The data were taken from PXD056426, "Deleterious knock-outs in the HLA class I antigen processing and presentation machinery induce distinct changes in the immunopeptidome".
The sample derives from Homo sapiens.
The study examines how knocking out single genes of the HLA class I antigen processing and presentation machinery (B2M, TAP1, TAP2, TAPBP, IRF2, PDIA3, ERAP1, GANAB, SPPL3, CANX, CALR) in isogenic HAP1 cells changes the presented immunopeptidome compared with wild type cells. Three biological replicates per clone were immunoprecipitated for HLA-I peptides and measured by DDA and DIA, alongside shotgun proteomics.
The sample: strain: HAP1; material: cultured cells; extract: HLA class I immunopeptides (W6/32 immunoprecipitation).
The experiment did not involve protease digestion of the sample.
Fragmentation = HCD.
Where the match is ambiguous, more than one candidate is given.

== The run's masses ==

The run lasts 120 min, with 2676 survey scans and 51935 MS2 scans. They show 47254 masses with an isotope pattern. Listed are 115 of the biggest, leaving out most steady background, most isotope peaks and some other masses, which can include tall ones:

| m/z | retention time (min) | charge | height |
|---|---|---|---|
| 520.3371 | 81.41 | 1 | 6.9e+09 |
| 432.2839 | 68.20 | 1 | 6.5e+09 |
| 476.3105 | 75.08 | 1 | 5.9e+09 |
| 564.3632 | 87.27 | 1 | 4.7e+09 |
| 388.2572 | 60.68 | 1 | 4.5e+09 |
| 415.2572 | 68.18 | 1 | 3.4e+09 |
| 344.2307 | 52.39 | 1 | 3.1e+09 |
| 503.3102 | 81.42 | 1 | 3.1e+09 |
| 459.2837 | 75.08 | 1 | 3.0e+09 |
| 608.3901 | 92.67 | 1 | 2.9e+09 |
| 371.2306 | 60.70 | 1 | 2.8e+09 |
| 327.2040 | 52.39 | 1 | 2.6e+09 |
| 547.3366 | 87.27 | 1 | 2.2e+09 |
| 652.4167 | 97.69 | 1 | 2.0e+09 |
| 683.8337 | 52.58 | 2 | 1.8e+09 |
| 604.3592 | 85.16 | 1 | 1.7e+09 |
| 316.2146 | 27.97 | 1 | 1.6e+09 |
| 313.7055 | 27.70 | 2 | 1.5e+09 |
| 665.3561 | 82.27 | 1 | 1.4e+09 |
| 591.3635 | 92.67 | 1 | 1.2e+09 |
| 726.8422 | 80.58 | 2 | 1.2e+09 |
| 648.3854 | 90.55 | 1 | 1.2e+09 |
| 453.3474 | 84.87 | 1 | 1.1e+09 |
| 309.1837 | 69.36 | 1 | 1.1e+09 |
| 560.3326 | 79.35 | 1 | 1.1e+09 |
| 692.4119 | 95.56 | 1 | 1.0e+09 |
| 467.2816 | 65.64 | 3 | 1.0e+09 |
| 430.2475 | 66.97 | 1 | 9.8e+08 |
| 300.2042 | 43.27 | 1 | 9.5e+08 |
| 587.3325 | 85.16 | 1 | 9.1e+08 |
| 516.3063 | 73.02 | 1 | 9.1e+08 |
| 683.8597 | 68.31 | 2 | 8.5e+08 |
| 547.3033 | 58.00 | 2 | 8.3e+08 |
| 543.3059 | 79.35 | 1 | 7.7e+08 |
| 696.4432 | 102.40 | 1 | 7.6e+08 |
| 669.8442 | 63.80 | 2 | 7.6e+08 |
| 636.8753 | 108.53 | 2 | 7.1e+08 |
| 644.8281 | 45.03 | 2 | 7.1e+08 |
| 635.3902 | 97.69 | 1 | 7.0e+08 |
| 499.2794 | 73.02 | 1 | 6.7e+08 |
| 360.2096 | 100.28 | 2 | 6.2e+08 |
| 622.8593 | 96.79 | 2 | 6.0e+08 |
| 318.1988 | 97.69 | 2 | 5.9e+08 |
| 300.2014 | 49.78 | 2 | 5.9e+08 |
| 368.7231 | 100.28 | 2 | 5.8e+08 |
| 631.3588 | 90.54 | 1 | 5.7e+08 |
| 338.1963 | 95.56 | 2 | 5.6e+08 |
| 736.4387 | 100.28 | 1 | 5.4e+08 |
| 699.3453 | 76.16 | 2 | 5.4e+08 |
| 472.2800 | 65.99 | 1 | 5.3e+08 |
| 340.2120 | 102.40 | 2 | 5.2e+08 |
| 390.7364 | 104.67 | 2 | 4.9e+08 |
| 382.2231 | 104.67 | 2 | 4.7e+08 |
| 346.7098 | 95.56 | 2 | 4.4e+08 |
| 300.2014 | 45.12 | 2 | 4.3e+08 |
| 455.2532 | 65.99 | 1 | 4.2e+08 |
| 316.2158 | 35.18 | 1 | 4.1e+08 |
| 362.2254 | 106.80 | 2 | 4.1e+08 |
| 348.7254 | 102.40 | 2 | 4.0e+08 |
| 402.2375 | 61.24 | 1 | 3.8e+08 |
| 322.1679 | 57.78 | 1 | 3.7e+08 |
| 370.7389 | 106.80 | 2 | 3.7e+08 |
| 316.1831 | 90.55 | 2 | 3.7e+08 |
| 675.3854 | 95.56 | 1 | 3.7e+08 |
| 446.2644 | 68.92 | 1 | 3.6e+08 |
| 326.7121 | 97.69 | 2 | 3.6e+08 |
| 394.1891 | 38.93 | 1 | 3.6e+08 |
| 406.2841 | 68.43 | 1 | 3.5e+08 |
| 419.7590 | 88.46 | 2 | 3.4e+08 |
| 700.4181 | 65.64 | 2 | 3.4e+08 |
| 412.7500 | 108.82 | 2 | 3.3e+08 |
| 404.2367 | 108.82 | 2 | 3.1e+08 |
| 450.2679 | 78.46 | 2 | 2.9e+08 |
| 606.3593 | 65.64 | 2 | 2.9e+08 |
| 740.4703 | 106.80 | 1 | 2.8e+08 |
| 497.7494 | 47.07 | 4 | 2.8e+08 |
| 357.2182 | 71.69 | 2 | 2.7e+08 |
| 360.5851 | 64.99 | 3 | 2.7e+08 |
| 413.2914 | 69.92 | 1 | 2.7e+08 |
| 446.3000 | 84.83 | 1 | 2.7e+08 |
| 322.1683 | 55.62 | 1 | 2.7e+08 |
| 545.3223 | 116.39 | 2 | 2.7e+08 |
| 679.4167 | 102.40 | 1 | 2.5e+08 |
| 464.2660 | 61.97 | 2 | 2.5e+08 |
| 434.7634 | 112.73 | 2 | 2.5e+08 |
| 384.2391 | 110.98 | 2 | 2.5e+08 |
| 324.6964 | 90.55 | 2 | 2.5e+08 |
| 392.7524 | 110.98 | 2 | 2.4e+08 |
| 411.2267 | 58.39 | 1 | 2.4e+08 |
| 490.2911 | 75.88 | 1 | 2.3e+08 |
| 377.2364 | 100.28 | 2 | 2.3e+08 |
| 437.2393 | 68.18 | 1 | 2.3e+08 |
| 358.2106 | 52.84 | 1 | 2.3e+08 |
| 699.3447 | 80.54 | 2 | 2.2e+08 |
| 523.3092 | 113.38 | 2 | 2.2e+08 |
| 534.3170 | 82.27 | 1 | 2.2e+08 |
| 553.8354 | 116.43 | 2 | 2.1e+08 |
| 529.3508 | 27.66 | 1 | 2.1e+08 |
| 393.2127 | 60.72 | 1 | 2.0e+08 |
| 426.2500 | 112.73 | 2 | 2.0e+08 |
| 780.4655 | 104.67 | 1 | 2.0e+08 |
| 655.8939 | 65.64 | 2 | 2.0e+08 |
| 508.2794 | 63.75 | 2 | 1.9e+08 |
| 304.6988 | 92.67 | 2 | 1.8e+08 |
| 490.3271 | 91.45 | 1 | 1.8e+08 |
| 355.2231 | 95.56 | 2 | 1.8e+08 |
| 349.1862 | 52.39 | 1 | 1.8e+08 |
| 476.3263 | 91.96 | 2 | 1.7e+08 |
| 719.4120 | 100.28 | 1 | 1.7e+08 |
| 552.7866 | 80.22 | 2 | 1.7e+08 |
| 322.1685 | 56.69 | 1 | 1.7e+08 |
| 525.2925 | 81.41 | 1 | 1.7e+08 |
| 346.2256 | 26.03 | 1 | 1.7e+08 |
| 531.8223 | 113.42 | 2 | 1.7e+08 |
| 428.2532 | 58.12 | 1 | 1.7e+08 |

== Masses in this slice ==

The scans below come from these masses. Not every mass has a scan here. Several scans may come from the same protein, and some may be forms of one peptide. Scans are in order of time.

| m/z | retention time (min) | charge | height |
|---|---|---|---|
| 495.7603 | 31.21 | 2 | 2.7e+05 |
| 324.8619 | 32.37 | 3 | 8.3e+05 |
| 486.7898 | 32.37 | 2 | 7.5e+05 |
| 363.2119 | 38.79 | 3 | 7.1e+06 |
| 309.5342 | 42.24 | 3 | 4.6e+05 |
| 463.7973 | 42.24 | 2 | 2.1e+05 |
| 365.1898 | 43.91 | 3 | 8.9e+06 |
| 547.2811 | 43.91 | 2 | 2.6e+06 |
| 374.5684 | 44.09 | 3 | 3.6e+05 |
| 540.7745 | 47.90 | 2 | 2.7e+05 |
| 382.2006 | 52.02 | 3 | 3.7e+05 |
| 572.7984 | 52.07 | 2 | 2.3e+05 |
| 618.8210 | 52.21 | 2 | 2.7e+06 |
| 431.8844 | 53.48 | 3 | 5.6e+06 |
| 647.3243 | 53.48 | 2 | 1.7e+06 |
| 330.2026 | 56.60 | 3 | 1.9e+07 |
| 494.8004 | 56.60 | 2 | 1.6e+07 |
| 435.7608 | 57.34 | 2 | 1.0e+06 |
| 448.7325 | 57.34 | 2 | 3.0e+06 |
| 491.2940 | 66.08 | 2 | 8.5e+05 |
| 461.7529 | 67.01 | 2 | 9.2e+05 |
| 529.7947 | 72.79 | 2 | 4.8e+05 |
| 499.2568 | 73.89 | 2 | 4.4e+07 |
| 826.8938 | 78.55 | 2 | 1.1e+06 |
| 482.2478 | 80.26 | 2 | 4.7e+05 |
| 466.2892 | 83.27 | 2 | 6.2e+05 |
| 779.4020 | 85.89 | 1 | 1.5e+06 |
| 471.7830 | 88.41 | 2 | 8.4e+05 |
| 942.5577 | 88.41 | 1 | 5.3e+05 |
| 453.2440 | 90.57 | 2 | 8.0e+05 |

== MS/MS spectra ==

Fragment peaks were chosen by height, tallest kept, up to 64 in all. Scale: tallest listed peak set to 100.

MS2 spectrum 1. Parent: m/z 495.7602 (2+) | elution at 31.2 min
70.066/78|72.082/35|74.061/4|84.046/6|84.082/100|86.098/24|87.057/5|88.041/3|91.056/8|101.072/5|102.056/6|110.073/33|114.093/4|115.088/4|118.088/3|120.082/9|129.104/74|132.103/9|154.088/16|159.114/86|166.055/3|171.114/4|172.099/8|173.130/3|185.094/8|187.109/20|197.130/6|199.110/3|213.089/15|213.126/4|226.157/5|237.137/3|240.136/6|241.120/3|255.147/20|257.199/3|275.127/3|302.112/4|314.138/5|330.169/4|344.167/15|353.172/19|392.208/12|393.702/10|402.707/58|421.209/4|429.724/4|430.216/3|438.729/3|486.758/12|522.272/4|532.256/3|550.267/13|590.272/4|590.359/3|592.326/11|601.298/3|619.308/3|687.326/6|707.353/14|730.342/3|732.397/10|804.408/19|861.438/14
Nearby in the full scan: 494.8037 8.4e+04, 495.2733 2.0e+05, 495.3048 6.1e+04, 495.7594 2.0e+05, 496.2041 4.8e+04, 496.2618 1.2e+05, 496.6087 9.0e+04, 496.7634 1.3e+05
Top hit: SVPDTVHHV (confidence 0.99)
From: ATP-dependent RNA helicase DDX1 (DDX1, Q92499)
Annotated peaks:
159.114  a2
70.066  immonium P
402.707  y7++
72.082  immonium V
110.073  immonium H
187.109  b2
255.147  y2
804.408  y7
213.089  PD internal
707.353  y6
550.267  PDTVH internal
486.758  p-H2O++
392.208  y3
592.326  y5
393.702  y7-H2O++
185.094  PD-CO internal
197.130  VP internal
687.326  PDTVHH internal
314.138  PDT internal
74.061  immonium T
275.127  HH internal
88.041  immonium D
118.088  y1
237.137  y2-H2O

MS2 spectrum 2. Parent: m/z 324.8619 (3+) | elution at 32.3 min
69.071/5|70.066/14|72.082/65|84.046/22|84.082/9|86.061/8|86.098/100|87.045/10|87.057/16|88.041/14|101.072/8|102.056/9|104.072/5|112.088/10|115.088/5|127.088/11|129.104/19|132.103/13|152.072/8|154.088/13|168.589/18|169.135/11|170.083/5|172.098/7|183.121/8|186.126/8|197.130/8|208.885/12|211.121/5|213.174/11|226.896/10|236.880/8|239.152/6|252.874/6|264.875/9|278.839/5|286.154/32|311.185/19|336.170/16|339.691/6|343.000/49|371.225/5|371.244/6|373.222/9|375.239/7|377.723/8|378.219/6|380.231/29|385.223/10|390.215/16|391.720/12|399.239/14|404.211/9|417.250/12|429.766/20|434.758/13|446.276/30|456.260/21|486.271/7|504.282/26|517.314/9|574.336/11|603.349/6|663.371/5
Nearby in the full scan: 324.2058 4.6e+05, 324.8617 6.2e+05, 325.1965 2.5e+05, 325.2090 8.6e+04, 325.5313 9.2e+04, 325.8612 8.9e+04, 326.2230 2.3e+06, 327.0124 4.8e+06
Top hit: RELGAARSL (confidence 0.99)
From: WD40 repeat-containing protein SMU1 (SMU1, Q2TAY7)
Annotated peaks:
86.098  immonium L/I
286.154  b2
446.276  y4
84.046  immonium E-H2O
456.260  b4
399.239  b3
132.103  y1
574.336  y6
112.088  immonium R-NH3
517.314  y5
102.056  immonium E
377.723  b7++
375.239  y3
378.219  b7++ isotope
371.244  a3

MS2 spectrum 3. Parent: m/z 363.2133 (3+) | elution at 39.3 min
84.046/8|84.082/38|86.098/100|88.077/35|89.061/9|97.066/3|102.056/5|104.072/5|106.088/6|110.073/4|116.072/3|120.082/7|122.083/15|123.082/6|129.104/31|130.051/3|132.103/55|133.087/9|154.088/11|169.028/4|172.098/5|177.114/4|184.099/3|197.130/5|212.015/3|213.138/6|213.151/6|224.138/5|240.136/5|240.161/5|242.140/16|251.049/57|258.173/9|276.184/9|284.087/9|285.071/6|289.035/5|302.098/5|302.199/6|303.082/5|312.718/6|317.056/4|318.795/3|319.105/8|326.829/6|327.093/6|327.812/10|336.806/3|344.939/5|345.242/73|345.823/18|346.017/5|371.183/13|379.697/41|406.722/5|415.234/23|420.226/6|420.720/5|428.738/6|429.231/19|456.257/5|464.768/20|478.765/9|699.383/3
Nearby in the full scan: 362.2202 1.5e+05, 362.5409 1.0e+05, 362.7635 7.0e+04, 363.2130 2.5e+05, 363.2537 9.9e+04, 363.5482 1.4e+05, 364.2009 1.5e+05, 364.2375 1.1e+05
Top hit: KENETRVVL (confidence 0.90)
From: Integrin alpha-IIb (ITGA2B, P08514)
Annotated peaks:
86.098  immonium L/I
132.103  y1
379.697  b6++
84.082  immonium K-NH3
429.231  b7++
371.183  b6-NH3++
478.765  b8++
84.046  immonium E-H2O
420.226  b7-H2O++
102.056  immonium E
240.136  b2-H2O
406.722  y7-H2O++
420.720  b7-NH3++
699.383  y6-NH3

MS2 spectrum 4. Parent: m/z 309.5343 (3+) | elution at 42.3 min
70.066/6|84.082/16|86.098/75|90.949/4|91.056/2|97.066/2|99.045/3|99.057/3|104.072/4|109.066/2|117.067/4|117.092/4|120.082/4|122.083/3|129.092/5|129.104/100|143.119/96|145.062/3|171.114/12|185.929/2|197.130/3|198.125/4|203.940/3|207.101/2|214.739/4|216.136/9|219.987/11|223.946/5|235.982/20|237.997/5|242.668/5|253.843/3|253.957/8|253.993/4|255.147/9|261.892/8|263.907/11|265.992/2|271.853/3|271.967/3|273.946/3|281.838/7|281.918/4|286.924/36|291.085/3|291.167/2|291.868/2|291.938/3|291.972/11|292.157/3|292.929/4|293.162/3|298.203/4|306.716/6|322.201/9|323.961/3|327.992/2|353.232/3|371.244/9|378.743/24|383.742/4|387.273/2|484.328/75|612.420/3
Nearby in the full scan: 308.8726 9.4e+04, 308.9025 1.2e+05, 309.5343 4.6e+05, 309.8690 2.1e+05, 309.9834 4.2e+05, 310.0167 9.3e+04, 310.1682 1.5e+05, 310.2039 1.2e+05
Top hit: GLGSKPVRL (confidence 0.98)
From: tRNA selenocysteine 1-associated protein 1 (TRNAU1AP, Q9NX07)
Annotated peaks:
143.119  a2
484.328  y4
86.098  immonium L/I
378.743  y7++
84.082  immonium K-NH3
171.114  b2
216.136  SK internal
306.716  y5++
70.066  immonium P
242.668  y4++
298.203  y5-NH3++
198.125  SK-H2O internal
117.067  GS-CO internal
353.232  PVR internal
612.420  y5
197.130  PV internal
145.062  GS internal
387.273  y3

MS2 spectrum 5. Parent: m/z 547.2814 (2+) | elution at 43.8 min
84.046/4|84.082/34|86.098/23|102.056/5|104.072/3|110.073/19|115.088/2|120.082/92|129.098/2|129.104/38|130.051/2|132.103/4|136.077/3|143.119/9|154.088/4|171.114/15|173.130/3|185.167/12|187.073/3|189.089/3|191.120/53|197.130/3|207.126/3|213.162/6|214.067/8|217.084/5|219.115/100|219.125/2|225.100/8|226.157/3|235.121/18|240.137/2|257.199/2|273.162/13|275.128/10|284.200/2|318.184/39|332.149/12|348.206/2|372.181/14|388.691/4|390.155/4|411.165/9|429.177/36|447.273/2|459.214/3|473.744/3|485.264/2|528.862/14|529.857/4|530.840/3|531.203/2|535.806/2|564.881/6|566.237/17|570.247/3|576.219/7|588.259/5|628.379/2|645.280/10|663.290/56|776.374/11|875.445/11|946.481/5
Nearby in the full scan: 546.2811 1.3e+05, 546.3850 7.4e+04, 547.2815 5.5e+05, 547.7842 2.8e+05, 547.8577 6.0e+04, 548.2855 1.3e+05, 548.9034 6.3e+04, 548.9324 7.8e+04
Top hit: FAVLPHHSEG (confidence 0.99)
From: Extracellular matrix organizing protein FRAS1 (FRAS1, Q86XX4)
Annotated peaks:
219.115  b2
120.082  immonium F
663.290  y6
191.120  a2
318.184  b3
429.177  y4
86.098  immonium L/I
110.073  immonium H
235.121  PH internal
566.237  y5
171.114  AV internal
372.181  PHH internal
185.167  VL-CO internal
332.149  y6++
776.374  y7
875.445  y8
645.280  y6-H2O
275.128  HH internal
143.119  AV-CO internal
411.165  y4-H2O
225.100  HS internal
213.162  VL internal
217.084  SE internal
102.056  immonium E
946.481  y9
588.259  PHHSE internal
84.046  immonium E-H2O
388.691  y7++
189.089  SE-CO internal
473.744  y9++
459.214  PHHS internal
207.126  PH-CO internal
187.073  y2-H2O
447.273  VLPH internal
284.200  AVL internal
348.206  LPH internal
485.264  LPHH internal

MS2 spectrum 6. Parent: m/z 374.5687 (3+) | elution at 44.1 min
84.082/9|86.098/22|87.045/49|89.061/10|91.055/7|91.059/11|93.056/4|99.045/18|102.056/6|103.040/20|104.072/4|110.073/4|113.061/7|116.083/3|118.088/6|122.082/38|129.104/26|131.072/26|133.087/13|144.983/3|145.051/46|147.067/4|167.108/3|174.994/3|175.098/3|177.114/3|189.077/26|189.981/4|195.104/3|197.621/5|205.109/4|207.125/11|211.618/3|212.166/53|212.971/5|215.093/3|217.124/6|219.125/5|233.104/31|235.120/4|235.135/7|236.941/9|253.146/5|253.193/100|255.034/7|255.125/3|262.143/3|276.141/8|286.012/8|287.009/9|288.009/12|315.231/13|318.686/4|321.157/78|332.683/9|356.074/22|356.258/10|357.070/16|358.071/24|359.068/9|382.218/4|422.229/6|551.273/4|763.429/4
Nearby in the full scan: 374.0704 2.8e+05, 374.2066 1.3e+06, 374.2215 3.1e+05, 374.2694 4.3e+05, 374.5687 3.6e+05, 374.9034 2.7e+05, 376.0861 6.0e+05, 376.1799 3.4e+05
Top hit: RQHEIVLKV (confidence 0.90)
From: Nuclear pore complex protein Nup133 (NUP133, Q8WUM0)
Annotated peaks:
86.098  immonium L/I
84.082  immonium K-NH3
332.683  b5++
276.141  b4++
102.056  immonium E
118.088  y1
422.229  b3
110.073  immonium H
382.218  b6++
551.273  b4
763.429  b6
211.618  b3++

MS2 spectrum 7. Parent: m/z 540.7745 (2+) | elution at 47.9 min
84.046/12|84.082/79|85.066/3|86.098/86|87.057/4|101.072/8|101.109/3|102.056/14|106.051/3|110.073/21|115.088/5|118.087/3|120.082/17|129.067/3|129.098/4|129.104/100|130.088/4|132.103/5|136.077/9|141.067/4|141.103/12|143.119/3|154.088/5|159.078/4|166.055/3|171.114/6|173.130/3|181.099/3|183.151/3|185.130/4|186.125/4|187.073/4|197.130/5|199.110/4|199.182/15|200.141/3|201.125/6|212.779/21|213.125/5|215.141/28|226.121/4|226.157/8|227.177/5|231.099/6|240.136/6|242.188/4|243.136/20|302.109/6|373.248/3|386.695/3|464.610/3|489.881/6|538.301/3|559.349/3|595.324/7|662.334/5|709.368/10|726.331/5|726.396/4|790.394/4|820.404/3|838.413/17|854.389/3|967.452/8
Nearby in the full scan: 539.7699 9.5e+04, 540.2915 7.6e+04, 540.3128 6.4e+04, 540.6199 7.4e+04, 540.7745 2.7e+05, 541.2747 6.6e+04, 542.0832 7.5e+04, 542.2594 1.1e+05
Top hit: LEENGYRSL (confidence 0.99)
From: Oxysterol-binding protein 1 (OSBP, P22059)
Annotated peaks:
86.098  immonium L/I
215.141  a2
243.136  b2
838.413  y7
102.056  immonium E
84.046  immonium E-H2O
709.368  y6
136.077  immonium Y
967.452  y8
595.324  y5
201.125  y2-H2O
132.103  y1
87.057  immonium N
820.404  y7-H2O
538.301  y4

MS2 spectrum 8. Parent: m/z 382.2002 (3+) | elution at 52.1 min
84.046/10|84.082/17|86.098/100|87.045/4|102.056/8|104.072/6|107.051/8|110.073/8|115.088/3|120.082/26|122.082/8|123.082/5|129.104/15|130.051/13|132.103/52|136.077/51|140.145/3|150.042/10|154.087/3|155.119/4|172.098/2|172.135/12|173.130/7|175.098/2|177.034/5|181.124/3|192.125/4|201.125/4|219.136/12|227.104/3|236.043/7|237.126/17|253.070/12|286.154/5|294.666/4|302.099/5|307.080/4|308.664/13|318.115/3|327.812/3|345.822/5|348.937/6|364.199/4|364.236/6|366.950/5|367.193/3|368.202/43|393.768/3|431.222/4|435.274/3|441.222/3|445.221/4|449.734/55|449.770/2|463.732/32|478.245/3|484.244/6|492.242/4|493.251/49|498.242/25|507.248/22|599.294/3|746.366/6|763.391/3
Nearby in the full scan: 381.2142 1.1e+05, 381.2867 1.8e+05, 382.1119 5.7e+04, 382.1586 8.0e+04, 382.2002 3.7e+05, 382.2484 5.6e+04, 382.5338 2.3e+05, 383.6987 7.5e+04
Top hit: RERSSFYSL (confidence 0.99)
From: Nuclear pore complex protein Nup133 (NUP133, Q8WUM0)
Annotated peaks:
86.098  immonium L/I
132.103  y1
136.077  immonium Y
463.732  b7++
120.082  immonium F
498.242  b8-H2O++
507.248  b8++
308.664  b5++
219.136  y2
84.046  immonium E-H2O
102.056  immonium E
746.366  b6-NH3
286.154  b2
201.125  y2-H2O
763.391  b6
599.294  b5-NH3
478.245  RSSF internal

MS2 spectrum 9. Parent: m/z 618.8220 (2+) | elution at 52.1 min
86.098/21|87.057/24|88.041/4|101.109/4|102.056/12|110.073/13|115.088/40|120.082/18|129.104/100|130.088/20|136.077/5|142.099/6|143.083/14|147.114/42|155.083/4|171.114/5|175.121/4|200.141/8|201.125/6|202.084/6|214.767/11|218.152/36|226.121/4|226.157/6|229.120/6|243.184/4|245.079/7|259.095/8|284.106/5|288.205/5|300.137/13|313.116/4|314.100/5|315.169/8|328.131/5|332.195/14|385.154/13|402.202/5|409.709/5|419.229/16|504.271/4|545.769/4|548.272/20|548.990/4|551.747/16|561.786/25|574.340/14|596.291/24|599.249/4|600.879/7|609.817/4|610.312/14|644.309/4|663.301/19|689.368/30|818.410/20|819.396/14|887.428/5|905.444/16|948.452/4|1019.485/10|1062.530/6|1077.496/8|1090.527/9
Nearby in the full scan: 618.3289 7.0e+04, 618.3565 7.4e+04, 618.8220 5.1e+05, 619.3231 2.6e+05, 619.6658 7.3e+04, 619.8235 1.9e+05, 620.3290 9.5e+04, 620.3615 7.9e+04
Top hit: not identified

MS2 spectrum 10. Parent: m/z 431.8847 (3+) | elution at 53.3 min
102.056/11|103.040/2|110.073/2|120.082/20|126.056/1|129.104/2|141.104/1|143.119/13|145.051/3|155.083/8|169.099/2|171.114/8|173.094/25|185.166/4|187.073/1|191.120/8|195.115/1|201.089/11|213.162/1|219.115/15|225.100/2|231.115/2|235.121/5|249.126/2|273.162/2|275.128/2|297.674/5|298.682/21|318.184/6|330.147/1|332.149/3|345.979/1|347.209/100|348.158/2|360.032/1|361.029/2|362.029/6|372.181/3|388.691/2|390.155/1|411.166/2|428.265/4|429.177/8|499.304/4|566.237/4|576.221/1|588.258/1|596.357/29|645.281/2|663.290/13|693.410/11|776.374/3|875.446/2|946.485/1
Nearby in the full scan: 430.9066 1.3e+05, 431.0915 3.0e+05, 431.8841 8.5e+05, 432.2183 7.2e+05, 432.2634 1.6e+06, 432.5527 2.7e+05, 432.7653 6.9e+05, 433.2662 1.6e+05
Compared with scan 5, this peptide measures about 200.08 Da heavier. Recurring here: scan 5's y4, y5, y6, y6++, y7, y7++, y8 and y9.
Top hit: AEFAVLPHHSEG (confidence 0.99)
From: Extracellular matrix organizing protein FRAS1 (FRAS1, Q86XX4)
Annotated peaks:
173.094  a2
120.082  immonium F
663.290  y6
201.089  b2
102.056  immonium E
429.177  y4
318.184  FAV internal
566.237  y5
776.374  y7
372.181  PHH internal
332.149  y6++
645.281  y6-H2O
110.073  immonium H
411.166  y4-H2O
388.691  y7++
348.158  b3
875.446  y8
330.147  b3-H2O
588.258  PHHSE internal
946.485  y9
187.073  y2-H2O

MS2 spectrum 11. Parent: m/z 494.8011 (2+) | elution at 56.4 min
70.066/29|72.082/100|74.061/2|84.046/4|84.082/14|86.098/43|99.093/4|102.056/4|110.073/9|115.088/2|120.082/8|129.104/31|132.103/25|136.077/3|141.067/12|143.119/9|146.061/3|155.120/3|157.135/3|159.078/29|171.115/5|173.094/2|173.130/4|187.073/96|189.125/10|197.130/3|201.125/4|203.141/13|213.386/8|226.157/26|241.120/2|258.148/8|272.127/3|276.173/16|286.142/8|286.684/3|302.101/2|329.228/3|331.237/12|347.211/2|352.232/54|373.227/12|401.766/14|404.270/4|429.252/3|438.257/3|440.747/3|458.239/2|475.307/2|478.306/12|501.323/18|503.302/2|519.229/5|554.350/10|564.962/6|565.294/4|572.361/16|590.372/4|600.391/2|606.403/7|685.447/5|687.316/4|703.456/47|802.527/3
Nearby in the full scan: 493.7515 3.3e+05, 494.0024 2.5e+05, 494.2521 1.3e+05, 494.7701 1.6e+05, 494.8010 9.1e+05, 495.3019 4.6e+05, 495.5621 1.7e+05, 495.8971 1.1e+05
Top hit: GEVPKFKAL (confidence 0.99)
From: Targeting protein for Xklp2 (TPX2, Q9ULW0)
Annotated peaks:
72.082  immonium V
187.073  b2
352.232  y6++
703.456  y6
86.098  immonium L/I
159.078  a2
70.066  immonium P
226.157  PK internal
132.103  y1
501.323  PKFK internal
276.173  KF internal
572.361  PKFKA internal
84.082  immonium K-NH3
401.766  y7++
203.141  y2
478.306  y4
373.227  PKF internal
331.237  y3
286.142  b3
120.082  immonium F
258.148  a3
606.403  y5
84.046  immonium E-H2O
102.056  immonium E
404.270  KFK internal
802.527  y7
197.130  VP internal
429.252  b8++
347.211  FKA internal
475.307  KFKA internal

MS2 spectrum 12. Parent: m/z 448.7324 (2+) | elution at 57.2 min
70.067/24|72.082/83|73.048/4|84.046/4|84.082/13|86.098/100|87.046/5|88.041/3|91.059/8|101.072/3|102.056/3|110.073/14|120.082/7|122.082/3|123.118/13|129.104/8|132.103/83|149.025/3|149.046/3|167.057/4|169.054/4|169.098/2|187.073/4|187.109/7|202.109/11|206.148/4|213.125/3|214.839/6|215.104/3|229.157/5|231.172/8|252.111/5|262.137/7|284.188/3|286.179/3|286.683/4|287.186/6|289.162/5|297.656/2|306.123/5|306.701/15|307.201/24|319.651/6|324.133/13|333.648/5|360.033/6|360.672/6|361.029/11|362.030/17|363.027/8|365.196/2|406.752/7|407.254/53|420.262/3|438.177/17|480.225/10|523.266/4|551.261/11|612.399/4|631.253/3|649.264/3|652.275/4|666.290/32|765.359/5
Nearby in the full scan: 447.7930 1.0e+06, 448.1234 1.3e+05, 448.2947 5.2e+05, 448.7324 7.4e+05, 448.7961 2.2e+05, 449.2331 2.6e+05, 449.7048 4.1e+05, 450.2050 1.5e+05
Top hit: GEHNIDVL (confidence 0.90)
From: Trypsin (P00761, Sus scrofa), a common contaminant
Annotated peaks:
86.098  immonium L/I
72.082  immonium V
132.103  y1
666.290  b6
438.177  b4
110.073  immonium H
324.133  b3
551.261  b5
480.225  HNID internal
231.172  y2
187.109  DV-CO internal
252.111  HN internal
306.123  b3-H2O
333.648  b6++
765.359  b7
523.266  a5
84.046  immonium E-H2O
187.073  b2
215.104  DV internal
649.264  b6-NH3
88.041  immonium D
102.056  immonium E
365.196  HNI internal

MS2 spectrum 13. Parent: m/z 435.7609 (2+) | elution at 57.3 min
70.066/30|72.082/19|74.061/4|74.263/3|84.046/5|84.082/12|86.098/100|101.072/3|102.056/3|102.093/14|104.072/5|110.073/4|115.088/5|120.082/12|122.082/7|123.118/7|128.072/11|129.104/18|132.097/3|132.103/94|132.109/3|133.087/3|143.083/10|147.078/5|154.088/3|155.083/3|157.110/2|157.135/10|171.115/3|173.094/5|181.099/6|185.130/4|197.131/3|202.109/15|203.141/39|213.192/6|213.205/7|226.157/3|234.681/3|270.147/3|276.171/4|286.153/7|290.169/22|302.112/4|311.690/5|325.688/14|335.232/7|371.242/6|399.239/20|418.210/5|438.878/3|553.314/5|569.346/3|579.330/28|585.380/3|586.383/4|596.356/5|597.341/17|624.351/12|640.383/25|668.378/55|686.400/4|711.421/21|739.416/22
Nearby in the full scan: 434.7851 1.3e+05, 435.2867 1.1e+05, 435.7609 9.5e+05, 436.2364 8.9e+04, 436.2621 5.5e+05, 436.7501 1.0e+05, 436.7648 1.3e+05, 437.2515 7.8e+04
Top hit: REIPTAAL (confidence 0.99)
From: Origin recognition complex subunit 3 (ORC3, Q9UBD5)
Annotated peaks:
86.098  immonium L/I
132.103  y1
668.378  b6
203.141  y2
70.066  immonium P
579.330  b5-H2O
640.383  a6
739.416  b7
290.169  b5-H2O++
711.421  a7
399.239  b3
597.341  b5
325.688  b6-H2O++
143.083  AA internal
286.153  b2
371.242  a3
115.088  AA-CO internal
173.094  TA internal
84.046  immonium E-H2O
185.130  y2-H2O
74.061  immonium T
569.346  a5
102.056  immonium E
270.147  PTA internal
155.083  TA-H2O internal

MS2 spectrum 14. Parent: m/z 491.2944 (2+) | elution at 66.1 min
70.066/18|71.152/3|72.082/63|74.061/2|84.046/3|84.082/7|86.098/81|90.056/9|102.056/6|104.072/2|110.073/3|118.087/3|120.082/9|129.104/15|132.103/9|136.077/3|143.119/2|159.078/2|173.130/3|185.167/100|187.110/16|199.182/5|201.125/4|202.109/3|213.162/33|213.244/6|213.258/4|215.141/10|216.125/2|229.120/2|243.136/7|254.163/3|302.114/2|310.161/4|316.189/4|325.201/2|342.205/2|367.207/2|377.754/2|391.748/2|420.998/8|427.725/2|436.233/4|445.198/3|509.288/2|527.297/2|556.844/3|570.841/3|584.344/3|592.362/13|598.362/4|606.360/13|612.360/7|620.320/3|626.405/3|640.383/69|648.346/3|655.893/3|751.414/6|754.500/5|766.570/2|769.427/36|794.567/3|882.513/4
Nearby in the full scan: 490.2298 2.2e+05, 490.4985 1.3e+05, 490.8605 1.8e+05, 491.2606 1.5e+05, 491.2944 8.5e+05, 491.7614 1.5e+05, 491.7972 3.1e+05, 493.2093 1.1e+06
Top hit: VIEPRAPSL (confidence 0.99)
From: Probable ATP-dependent RNA helicase DDX10 (DDX10, Q13206)
Annotated peaks:
185.167  a2
86.098  immonium L/I
640.383  y6
72.082  immonium V
769.427  y7
213.162  b2
70.066  immonium P
215.141  IE-CO internal
132.103  y1
243.136  IE internal
751.414  y7-H2O
102.056  immonium E
882.513  y8
316.189  y3
201.125  y2-H2O
84.046  immonium E-H2O
254.163  PR internal
509.288  PRAPS internal
342.205  b3
325.201  PRA internal

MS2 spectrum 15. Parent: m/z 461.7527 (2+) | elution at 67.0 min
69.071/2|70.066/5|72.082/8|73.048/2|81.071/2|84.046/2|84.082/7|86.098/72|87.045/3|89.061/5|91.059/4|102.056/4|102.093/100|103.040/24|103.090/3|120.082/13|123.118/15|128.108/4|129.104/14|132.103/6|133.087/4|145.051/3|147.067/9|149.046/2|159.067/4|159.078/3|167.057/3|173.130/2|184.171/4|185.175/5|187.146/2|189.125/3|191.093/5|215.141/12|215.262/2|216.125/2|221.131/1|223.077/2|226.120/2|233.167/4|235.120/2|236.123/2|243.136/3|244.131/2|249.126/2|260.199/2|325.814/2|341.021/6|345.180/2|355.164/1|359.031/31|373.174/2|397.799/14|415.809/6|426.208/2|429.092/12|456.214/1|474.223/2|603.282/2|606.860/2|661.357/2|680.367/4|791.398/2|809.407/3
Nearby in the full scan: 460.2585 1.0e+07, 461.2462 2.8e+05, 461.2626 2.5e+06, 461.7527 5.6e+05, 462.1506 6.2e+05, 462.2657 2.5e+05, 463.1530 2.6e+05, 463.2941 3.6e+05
Top hit: IEKTDFGI (confidence 0.50) / LEQTYVGI (confidence 0.10) / IEDKTFGL (confidence 0.05) / something else (confidence 0.35)
More than one sequence is compatible with the scan.
Annotated peaks (top candidate):
86.098  immonium L/I
120.082  immonium F
215.141  a2
84.082  immonium K-NH3
132.103  y1
680.367  y6
102.056  immonium E
809.407  y7
243.136  b2
189.125  y2
474.223  EKTD internal
345.180  KTD internal
791.398  b7
84.046  immonium E-H2O

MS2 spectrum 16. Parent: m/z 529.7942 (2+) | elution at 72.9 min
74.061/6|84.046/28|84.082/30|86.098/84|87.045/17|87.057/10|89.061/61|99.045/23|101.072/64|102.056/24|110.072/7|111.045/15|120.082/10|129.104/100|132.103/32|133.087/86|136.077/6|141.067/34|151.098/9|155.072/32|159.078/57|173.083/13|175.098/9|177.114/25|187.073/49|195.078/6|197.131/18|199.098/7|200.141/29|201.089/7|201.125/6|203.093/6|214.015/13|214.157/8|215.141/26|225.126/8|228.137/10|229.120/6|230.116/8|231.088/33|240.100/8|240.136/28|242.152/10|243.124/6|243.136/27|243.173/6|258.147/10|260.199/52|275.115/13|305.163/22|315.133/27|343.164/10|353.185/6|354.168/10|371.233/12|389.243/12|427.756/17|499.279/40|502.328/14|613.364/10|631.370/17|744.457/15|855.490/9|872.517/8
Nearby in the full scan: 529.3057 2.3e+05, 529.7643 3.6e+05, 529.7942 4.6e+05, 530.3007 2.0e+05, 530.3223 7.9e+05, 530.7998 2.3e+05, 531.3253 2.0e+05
Top hit: GEQLELEKL (confidence 0.99)
From: Serologically defined colon cancer antigen 8 (SDCCAG8, Q86SQ7)
Annotated peaks:
86.098  immonium L/I
101.072  immonium Q
159.078  a2
260.199  y2
187.073  b2
132.103  y1
84.082  immonium K-NH3
84.046  immonium E-H2O
315.133  b3
102.056  immonium E
631.370  y5
427.756  y7-H2O++
744.457  y6
502.328  y4
371.233  y3-H2O
389.243  y3
613.364  y5-H2O
855.490  y7-NH3
872.517  y7
243.173  y2-NH3

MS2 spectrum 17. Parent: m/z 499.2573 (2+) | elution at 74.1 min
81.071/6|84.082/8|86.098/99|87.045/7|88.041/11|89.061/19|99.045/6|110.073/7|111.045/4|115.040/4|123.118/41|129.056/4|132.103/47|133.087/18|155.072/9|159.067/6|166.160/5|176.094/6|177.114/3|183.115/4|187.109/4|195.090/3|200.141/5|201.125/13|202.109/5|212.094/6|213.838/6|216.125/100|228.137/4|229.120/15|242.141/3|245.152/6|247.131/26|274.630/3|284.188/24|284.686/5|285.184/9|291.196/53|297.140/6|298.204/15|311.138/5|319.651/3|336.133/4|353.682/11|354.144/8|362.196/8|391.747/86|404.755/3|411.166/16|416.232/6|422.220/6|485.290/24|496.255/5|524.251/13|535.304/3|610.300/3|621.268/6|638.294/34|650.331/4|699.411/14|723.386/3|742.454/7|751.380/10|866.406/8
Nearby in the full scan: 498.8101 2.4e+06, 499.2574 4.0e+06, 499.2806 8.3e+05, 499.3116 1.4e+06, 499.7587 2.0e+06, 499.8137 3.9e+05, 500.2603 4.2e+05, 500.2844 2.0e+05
Top hit: SEHGINIDL (confidence 0.99)
From: Protein SON (SON, P18583)
Annotated peaks:
86.098  immonium L/I
132.103  y1
638.294  b6
247.131  y2
411.166  b4
229.120  y2-H2O
524.251  b5
88.041  immonium D
751.380  b7
354.144  b3
866.406  b8
110.073  immonium H
422.220  HGIN internal
621.268  b6-NH3
311.138  b6-NH3++
496.255  a5
336.133  b3-H2O
723.386  a7
319.651  b6++
610.300  a6

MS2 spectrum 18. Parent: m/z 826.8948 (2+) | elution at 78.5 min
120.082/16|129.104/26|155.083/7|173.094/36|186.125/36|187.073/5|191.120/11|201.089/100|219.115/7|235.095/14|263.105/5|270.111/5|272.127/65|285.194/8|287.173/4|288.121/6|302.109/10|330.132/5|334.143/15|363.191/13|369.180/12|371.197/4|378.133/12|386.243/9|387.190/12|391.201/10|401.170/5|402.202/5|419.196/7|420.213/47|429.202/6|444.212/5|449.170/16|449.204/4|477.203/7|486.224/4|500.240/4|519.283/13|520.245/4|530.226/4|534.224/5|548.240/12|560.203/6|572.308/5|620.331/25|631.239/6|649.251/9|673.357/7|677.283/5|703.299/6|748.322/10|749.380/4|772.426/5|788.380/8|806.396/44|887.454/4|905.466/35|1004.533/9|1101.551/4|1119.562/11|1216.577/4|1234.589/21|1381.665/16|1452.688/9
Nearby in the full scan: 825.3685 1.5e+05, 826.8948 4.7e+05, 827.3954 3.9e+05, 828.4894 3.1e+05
Top hit: AEAFDDVVGETVGKTD (confidence 0.99)
From: Microtubule-associated protein 4 (MAP4, P27816)
Annotated peaks:
201.089  b2
272.127  b3
420.213  y4
806.396  y8
173.094  a2
186.125  GK internal
905.466  y9
620.331  y6
1234.589  y12
449.170  AFDD internal
120.082  immonium F
1381.665  y13
334.143  AFD internal
235.095  y2
519.283  y5
363.191  y3
378.133  FDD internal
387.190  VGET internal
1119.562  y11
191.120  AF-CO internal
748.322  b7
391.201  a4
386.243  TVGK internal
1452.688  y14
649.251  b6
1004.533  y10
285.194  VGK internal
788.380  y8-H2O
477.203  FDDV internal
419.196  b4
219.115  AF internal
631.239  b6-H2O
288.121  GET internal
429.202  DDVV internal
402.202  y4-H2O
263.105  FD internal
534.224  b5
330.132  DDV internal
270.111  GET-H2O internal
187.073  GE internal
1101.551  y11-H2O
1216.577  y12-H2O
371.197  DVVG internal
287.173  GKT internal
887.454  y9-H2O
749.380  y7

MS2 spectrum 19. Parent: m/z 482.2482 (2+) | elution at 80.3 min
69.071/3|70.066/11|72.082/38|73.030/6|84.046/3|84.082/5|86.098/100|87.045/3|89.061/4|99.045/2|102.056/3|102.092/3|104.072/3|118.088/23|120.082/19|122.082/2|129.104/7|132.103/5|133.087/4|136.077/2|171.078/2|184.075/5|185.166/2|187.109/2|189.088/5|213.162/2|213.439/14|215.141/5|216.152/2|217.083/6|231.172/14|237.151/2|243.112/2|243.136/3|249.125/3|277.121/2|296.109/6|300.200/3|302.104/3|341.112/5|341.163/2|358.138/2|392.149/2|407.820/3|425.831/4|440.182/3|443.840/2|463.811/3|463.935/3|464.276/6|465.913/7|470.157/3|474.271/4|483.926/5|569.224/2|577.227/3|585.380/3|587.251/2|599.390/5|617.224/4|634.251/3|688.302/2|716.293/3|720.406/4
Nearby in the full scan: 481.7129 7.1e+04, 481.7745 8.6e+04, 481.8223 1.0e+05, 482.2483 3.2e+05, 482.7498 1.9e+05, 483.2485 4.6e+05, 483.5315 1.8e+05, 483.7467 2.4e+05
Top hit: FEDNAGVIV (confidence 0.99)
From: Large ribosomal subunit protein uL14 (RPL23, P62829)
Annotated peaks:
86.098  immonium L/I
72.082  immonium V
118.088  y1
120.082  immonium F
231.172  y2
617.224  b6-NH3
84.046  immonium E-H2O
634.251  b6
716.293  b7-NH3
102.056  immonium E
249.125  a2
577.227  b5
358.138  DNAG internal
277.121  b2
392.149  b3
213.162  y2-H2O
243.112  NAG internal

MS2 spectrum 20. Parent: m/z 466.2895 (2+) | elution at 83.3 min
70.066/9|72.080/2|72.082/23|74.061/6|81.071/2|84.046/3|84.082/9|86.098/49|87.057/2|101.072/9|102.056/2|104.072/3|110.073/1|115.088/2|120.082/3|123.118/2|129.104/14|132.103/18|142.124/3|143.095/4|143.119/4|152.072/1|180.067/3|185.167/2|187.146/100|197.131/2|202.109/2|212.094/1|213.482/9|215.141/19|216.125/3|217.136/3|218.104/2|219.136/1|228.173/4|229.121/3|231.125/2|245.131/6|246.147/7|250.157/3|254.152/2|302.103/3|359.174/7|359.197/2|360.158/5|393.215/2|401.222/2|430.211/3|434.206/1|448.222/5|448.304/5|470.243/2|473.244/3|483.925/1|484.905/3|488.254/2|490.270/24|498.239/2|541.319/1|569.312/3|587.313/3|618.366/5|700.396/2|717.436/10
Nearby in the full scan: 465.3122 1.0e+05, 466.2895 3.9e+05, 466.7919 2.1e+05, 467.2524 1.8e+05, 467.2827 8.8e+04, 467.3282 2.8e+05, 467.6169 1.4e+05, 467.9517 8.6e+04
Top hit: TIVKPFNL (confidence 0.99)
From: Targeting protein for Xklp2 (TPX2, Q9ULW0)
Annotated peaks:
187.146  a2
86.098  immonium L/I
490.270  y4
215.141  b2
132.103  y1
717.436  y6
84.082  immonium K-NH3
70.066  immonium P
246.147  y2
359.174  PFN internal
245.131  PF internal
74.061  a1
618.366  y5
228.173  VK internal
120.082  immonium F
217.136  PF-CO internal
473.244  y4-NH3
229.121  y2-NH3
87.057  immonium N
72.080  immonium V
393.215  y3
197.131  b2-H2O

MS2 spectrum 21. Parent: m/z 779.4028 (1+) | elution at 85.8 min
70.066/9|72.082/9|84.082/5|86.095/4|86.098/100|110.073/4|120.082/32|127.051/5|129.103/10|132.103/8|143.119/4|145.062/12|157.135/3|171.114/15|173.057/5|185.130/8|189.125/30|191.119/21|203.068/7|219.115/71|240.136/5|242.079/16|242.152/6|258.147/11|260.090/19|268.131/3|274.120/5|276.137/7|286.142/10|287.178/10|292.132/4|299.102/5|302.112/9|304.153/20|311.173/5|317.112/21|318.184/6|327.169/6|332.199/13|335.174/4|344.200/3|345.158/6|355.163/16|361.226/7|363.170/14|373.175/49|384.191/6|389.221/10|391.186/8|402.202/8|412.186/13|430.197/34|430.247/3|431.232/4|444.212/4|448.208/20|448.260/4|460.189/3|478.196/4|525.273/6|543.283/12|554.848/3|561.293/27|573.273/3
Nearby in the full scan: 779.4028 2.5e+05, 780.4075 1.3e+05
Top hit: FAIGSDGL (confidence 0.99)
From: ATP-dependent RNA helicase DDX1 (DDX1, Q92499)
Annotated peaks:
86.098  immonium L/I
219.115  b2
373.175  y4-H2O
430.197  y5-H2O
120.082  immonium F
189.125  y2
561.293  y6
317.112  GSDG internal
191.119  a2
304.153  y3
448.208  y5
260.090  GSD internal
242.079  GSD-H2O internal
171.114  y2-H2O
332.199  b3
543.283  y6-H2O
145.062  GS internal
258.147  IGS internal
389.221  b4
286.142  y3-H2O
185.130  AI internal
391.186  y4
132.103  y1
361.226  a4
203.068  SD internal
242.152  AIG internal
127.051  GS-H2O internal
240.136  IGS-H2O internal
173.057  DG internal
157.135  AI-CO internal
573.273  b6-H2O

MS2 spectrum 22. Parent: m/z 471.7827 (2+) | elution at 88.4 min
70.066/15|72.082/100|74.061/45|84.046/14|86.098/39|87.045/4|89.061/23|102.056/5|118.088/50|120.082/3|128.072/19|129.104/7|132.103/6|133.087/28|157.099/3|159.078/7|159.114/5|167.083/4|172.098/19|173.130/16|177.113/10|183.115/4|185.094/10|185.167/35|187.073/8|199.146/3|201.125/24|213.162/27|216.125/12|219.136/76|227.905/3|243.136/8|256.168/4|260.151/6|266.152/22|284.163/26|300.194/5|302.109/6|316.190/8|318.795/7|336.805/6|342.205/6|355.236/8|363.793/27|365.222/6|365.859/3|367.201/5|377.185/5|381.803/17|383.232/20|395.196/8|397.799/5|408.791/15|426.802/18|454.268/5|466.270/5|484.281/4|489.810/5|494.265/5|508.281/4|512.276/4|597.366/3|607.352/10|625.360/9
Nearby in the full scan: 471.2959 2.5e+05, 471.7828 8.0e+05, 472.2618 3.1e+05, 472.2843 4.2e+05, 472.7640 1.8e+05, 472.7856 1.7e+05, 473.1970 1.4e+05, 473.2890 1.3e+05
Top hit: VLEPSVVTV (confidence 0.99)
From: Protein SON (SON, P18583)
Annotated peaks:
72.082  immonium V
219.136  y2
118.088  y1
74.061  immonium T
86.098  immonium L/I
185.167  a2
213.162  b2
284.163  PSV internal
201.125  y2-H2O
266.152  PSV-H2O internal
383.232  PSVV internal
70.066  immonium P
84.046  immonium E-H2O
185.094  PS internal
607.352  b6-H2O
625.360  b6
243.136  LE internal
342.205  b3
102.056  immonium E
300.194  y3-H2O
167.083  PS-H2O internal
484.281  PSVVT internal
508.281  b5-H2O
157.099  PS-CO internal
199.146  VV internal
597.366  a6

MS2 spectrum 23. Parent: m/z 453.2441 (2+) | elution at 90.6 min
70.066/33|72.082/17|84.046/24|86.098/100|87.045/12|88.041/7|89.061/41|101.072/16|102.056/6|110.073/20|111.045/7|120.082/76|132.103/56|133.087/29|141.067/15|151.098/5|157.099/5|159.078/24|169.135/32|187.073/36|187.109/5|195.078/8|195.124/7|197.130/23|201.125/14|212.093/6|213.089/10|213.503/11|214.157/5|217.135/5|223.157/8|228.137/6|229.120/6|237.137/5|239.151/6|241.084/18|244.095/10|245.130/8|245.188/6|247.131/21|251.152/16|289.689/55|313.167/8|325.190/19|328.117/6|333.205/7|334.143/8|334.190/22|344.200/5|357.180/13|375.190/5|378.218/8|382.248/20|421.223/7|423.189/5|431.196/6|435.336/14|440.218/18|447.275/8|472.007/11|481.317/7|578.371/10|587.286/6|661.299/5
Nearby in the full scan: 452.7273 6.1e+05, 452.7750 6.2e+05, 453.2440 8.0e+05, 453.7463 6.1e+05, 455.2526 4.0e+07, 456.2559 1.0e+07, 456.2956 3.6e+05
Top hit: (pyro)-QESPVHIL (confidence 0.99)
From: Obscurin-like protein 1 (OBSL1, O75147)
Annotated peaks:
86.098  immonium L/I
132.103  y1
289.689  y5++
70.066  immonium P
84.046  a1
334.190  PVH internal
110.073  immonium H
382.248  y3
241.084  b2
72.082  immonium V
101.072  immonium Q
578.371  y5
213.089  a2
447.275  PVHI internal
333.205  y6++
481.317  y4
421.223  SPVH internal
328.117  b3
245.188  y2
102.056  immonium E
661.299  b6

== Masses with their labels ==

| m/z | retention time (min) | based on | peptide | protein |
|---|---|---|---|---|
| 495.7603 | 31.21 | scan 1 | SVPDTVHHV | DDX1 |
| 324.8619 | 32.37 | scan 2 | RELGAARSL | SMU1 |
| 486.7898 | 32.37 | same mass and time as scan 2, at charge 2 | RELGAARSL | SMU1 |
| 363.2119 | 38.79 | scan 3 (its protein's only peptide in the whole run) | KENETRVVL | ITGA2B (rests on one peptide) |
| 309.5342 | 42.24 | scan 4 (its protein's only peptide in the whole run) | GLGSKPVRL | TRNAU1AP (rests on one peptide) |
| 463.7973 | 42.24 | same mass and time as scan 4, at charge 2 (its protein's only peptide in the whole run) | GLGSKPVRL | TRNAU1AP (rests on one peptide) |
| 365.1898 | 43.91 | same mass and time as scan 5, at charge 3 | FAVLPHHSEG | FRAS1 |
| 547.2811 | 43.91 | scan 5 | FAVLPHHSEG | FRAS1 |
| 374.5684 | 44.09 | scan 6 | RQHEIVLKV | NUP133 |
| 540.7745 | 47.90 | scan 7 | LEENGYRSL | OSBP |
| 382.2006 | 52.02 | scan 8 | RERSSFYSL | NUP133 |
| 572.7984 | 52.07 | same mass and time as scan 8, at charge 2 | RERSSFYSL | NUP133 |
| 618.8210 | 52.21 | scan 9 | unassigned | - |
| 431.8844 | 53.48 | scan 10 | AEFAVLPHHSEG | FRAS1 |
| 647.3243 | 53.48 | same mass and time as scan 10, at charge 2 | AEFAVLPHHSEG | FRAS1 |
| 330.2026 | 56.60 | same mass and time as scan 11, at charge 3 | GEVPKFKAL | TPX2 |
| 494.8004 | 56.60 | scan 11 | GEVPKFKAL | TPX2 |
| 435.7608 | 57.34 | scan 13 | REIPTAAL | ORC3 |
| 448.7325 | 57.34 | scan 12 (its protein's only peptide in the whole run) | GEHNIDVL | Trypsin (P00761) of Sus scrofa, a contaminant (rests on one peptide) |
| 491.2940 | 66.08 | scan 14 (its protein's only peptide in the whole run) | VIEPRAPSL | DDX10 (rests on one peptide) |
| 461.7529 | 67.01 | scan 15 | IEKTDFGI (uncertain) | - |
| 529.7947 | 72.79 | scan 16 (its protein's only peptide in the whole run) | GEQLELEKL | SDCCAG8 (rests on one peptide) |
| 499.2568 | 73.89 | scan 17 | SEHGINIDL | SON |
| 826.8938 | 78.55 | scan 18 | AEAFDDVVGETVGKTD | MAP4 |
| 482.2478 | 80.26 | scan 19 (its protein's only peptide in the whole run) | FEDNAGVIV | RPL23 (rests on one peptide) |
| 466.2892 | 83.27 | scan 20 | TIVKPFNL | TPX2 |
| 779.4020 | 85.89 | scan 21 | FAIGSDGL | DDX1 |
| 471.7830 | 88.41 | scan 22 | VLEPSVVTV | SON |
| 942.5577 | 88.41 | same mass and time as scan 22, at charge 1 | VLEPSVVTV | SON |
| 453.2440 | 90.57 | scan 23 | (pyro)-QESPVHIL | OBSL1 |

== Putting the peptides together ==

- Scans 1 and 21: 2 peptides of ATP-dependent RNA helicase DDX1 (DDX1, Q92499). These scans cover residues 102-109 and 436-444 of its 740 residues.
- Scans 5 and 10: 2 peptides of Extracellular matrix organizing protein FRAS1 (FRAS1, Q86XX4). These scans cover residues 15-26 of its 4008 residues.
- Scans 6 and 8: 2 peptides of Nuclear pore complex protein Nup133 (NUP133, Q8WUM0). These scans cover residues 281-289 and 780-788 of its 1156 residues.
- Scans 11 and 20: 2 peptides of Targeting protein for Xklp2 (TPX2, Q9ULW0). These scans cover residues 302-309 and 561-569 of its 747 residues.
- Scans 17 and 22: 2 peptides of Protein SON (SON, P18583). These scans cover residues 1383-1391 and 1526-1534 of its 2426 residues.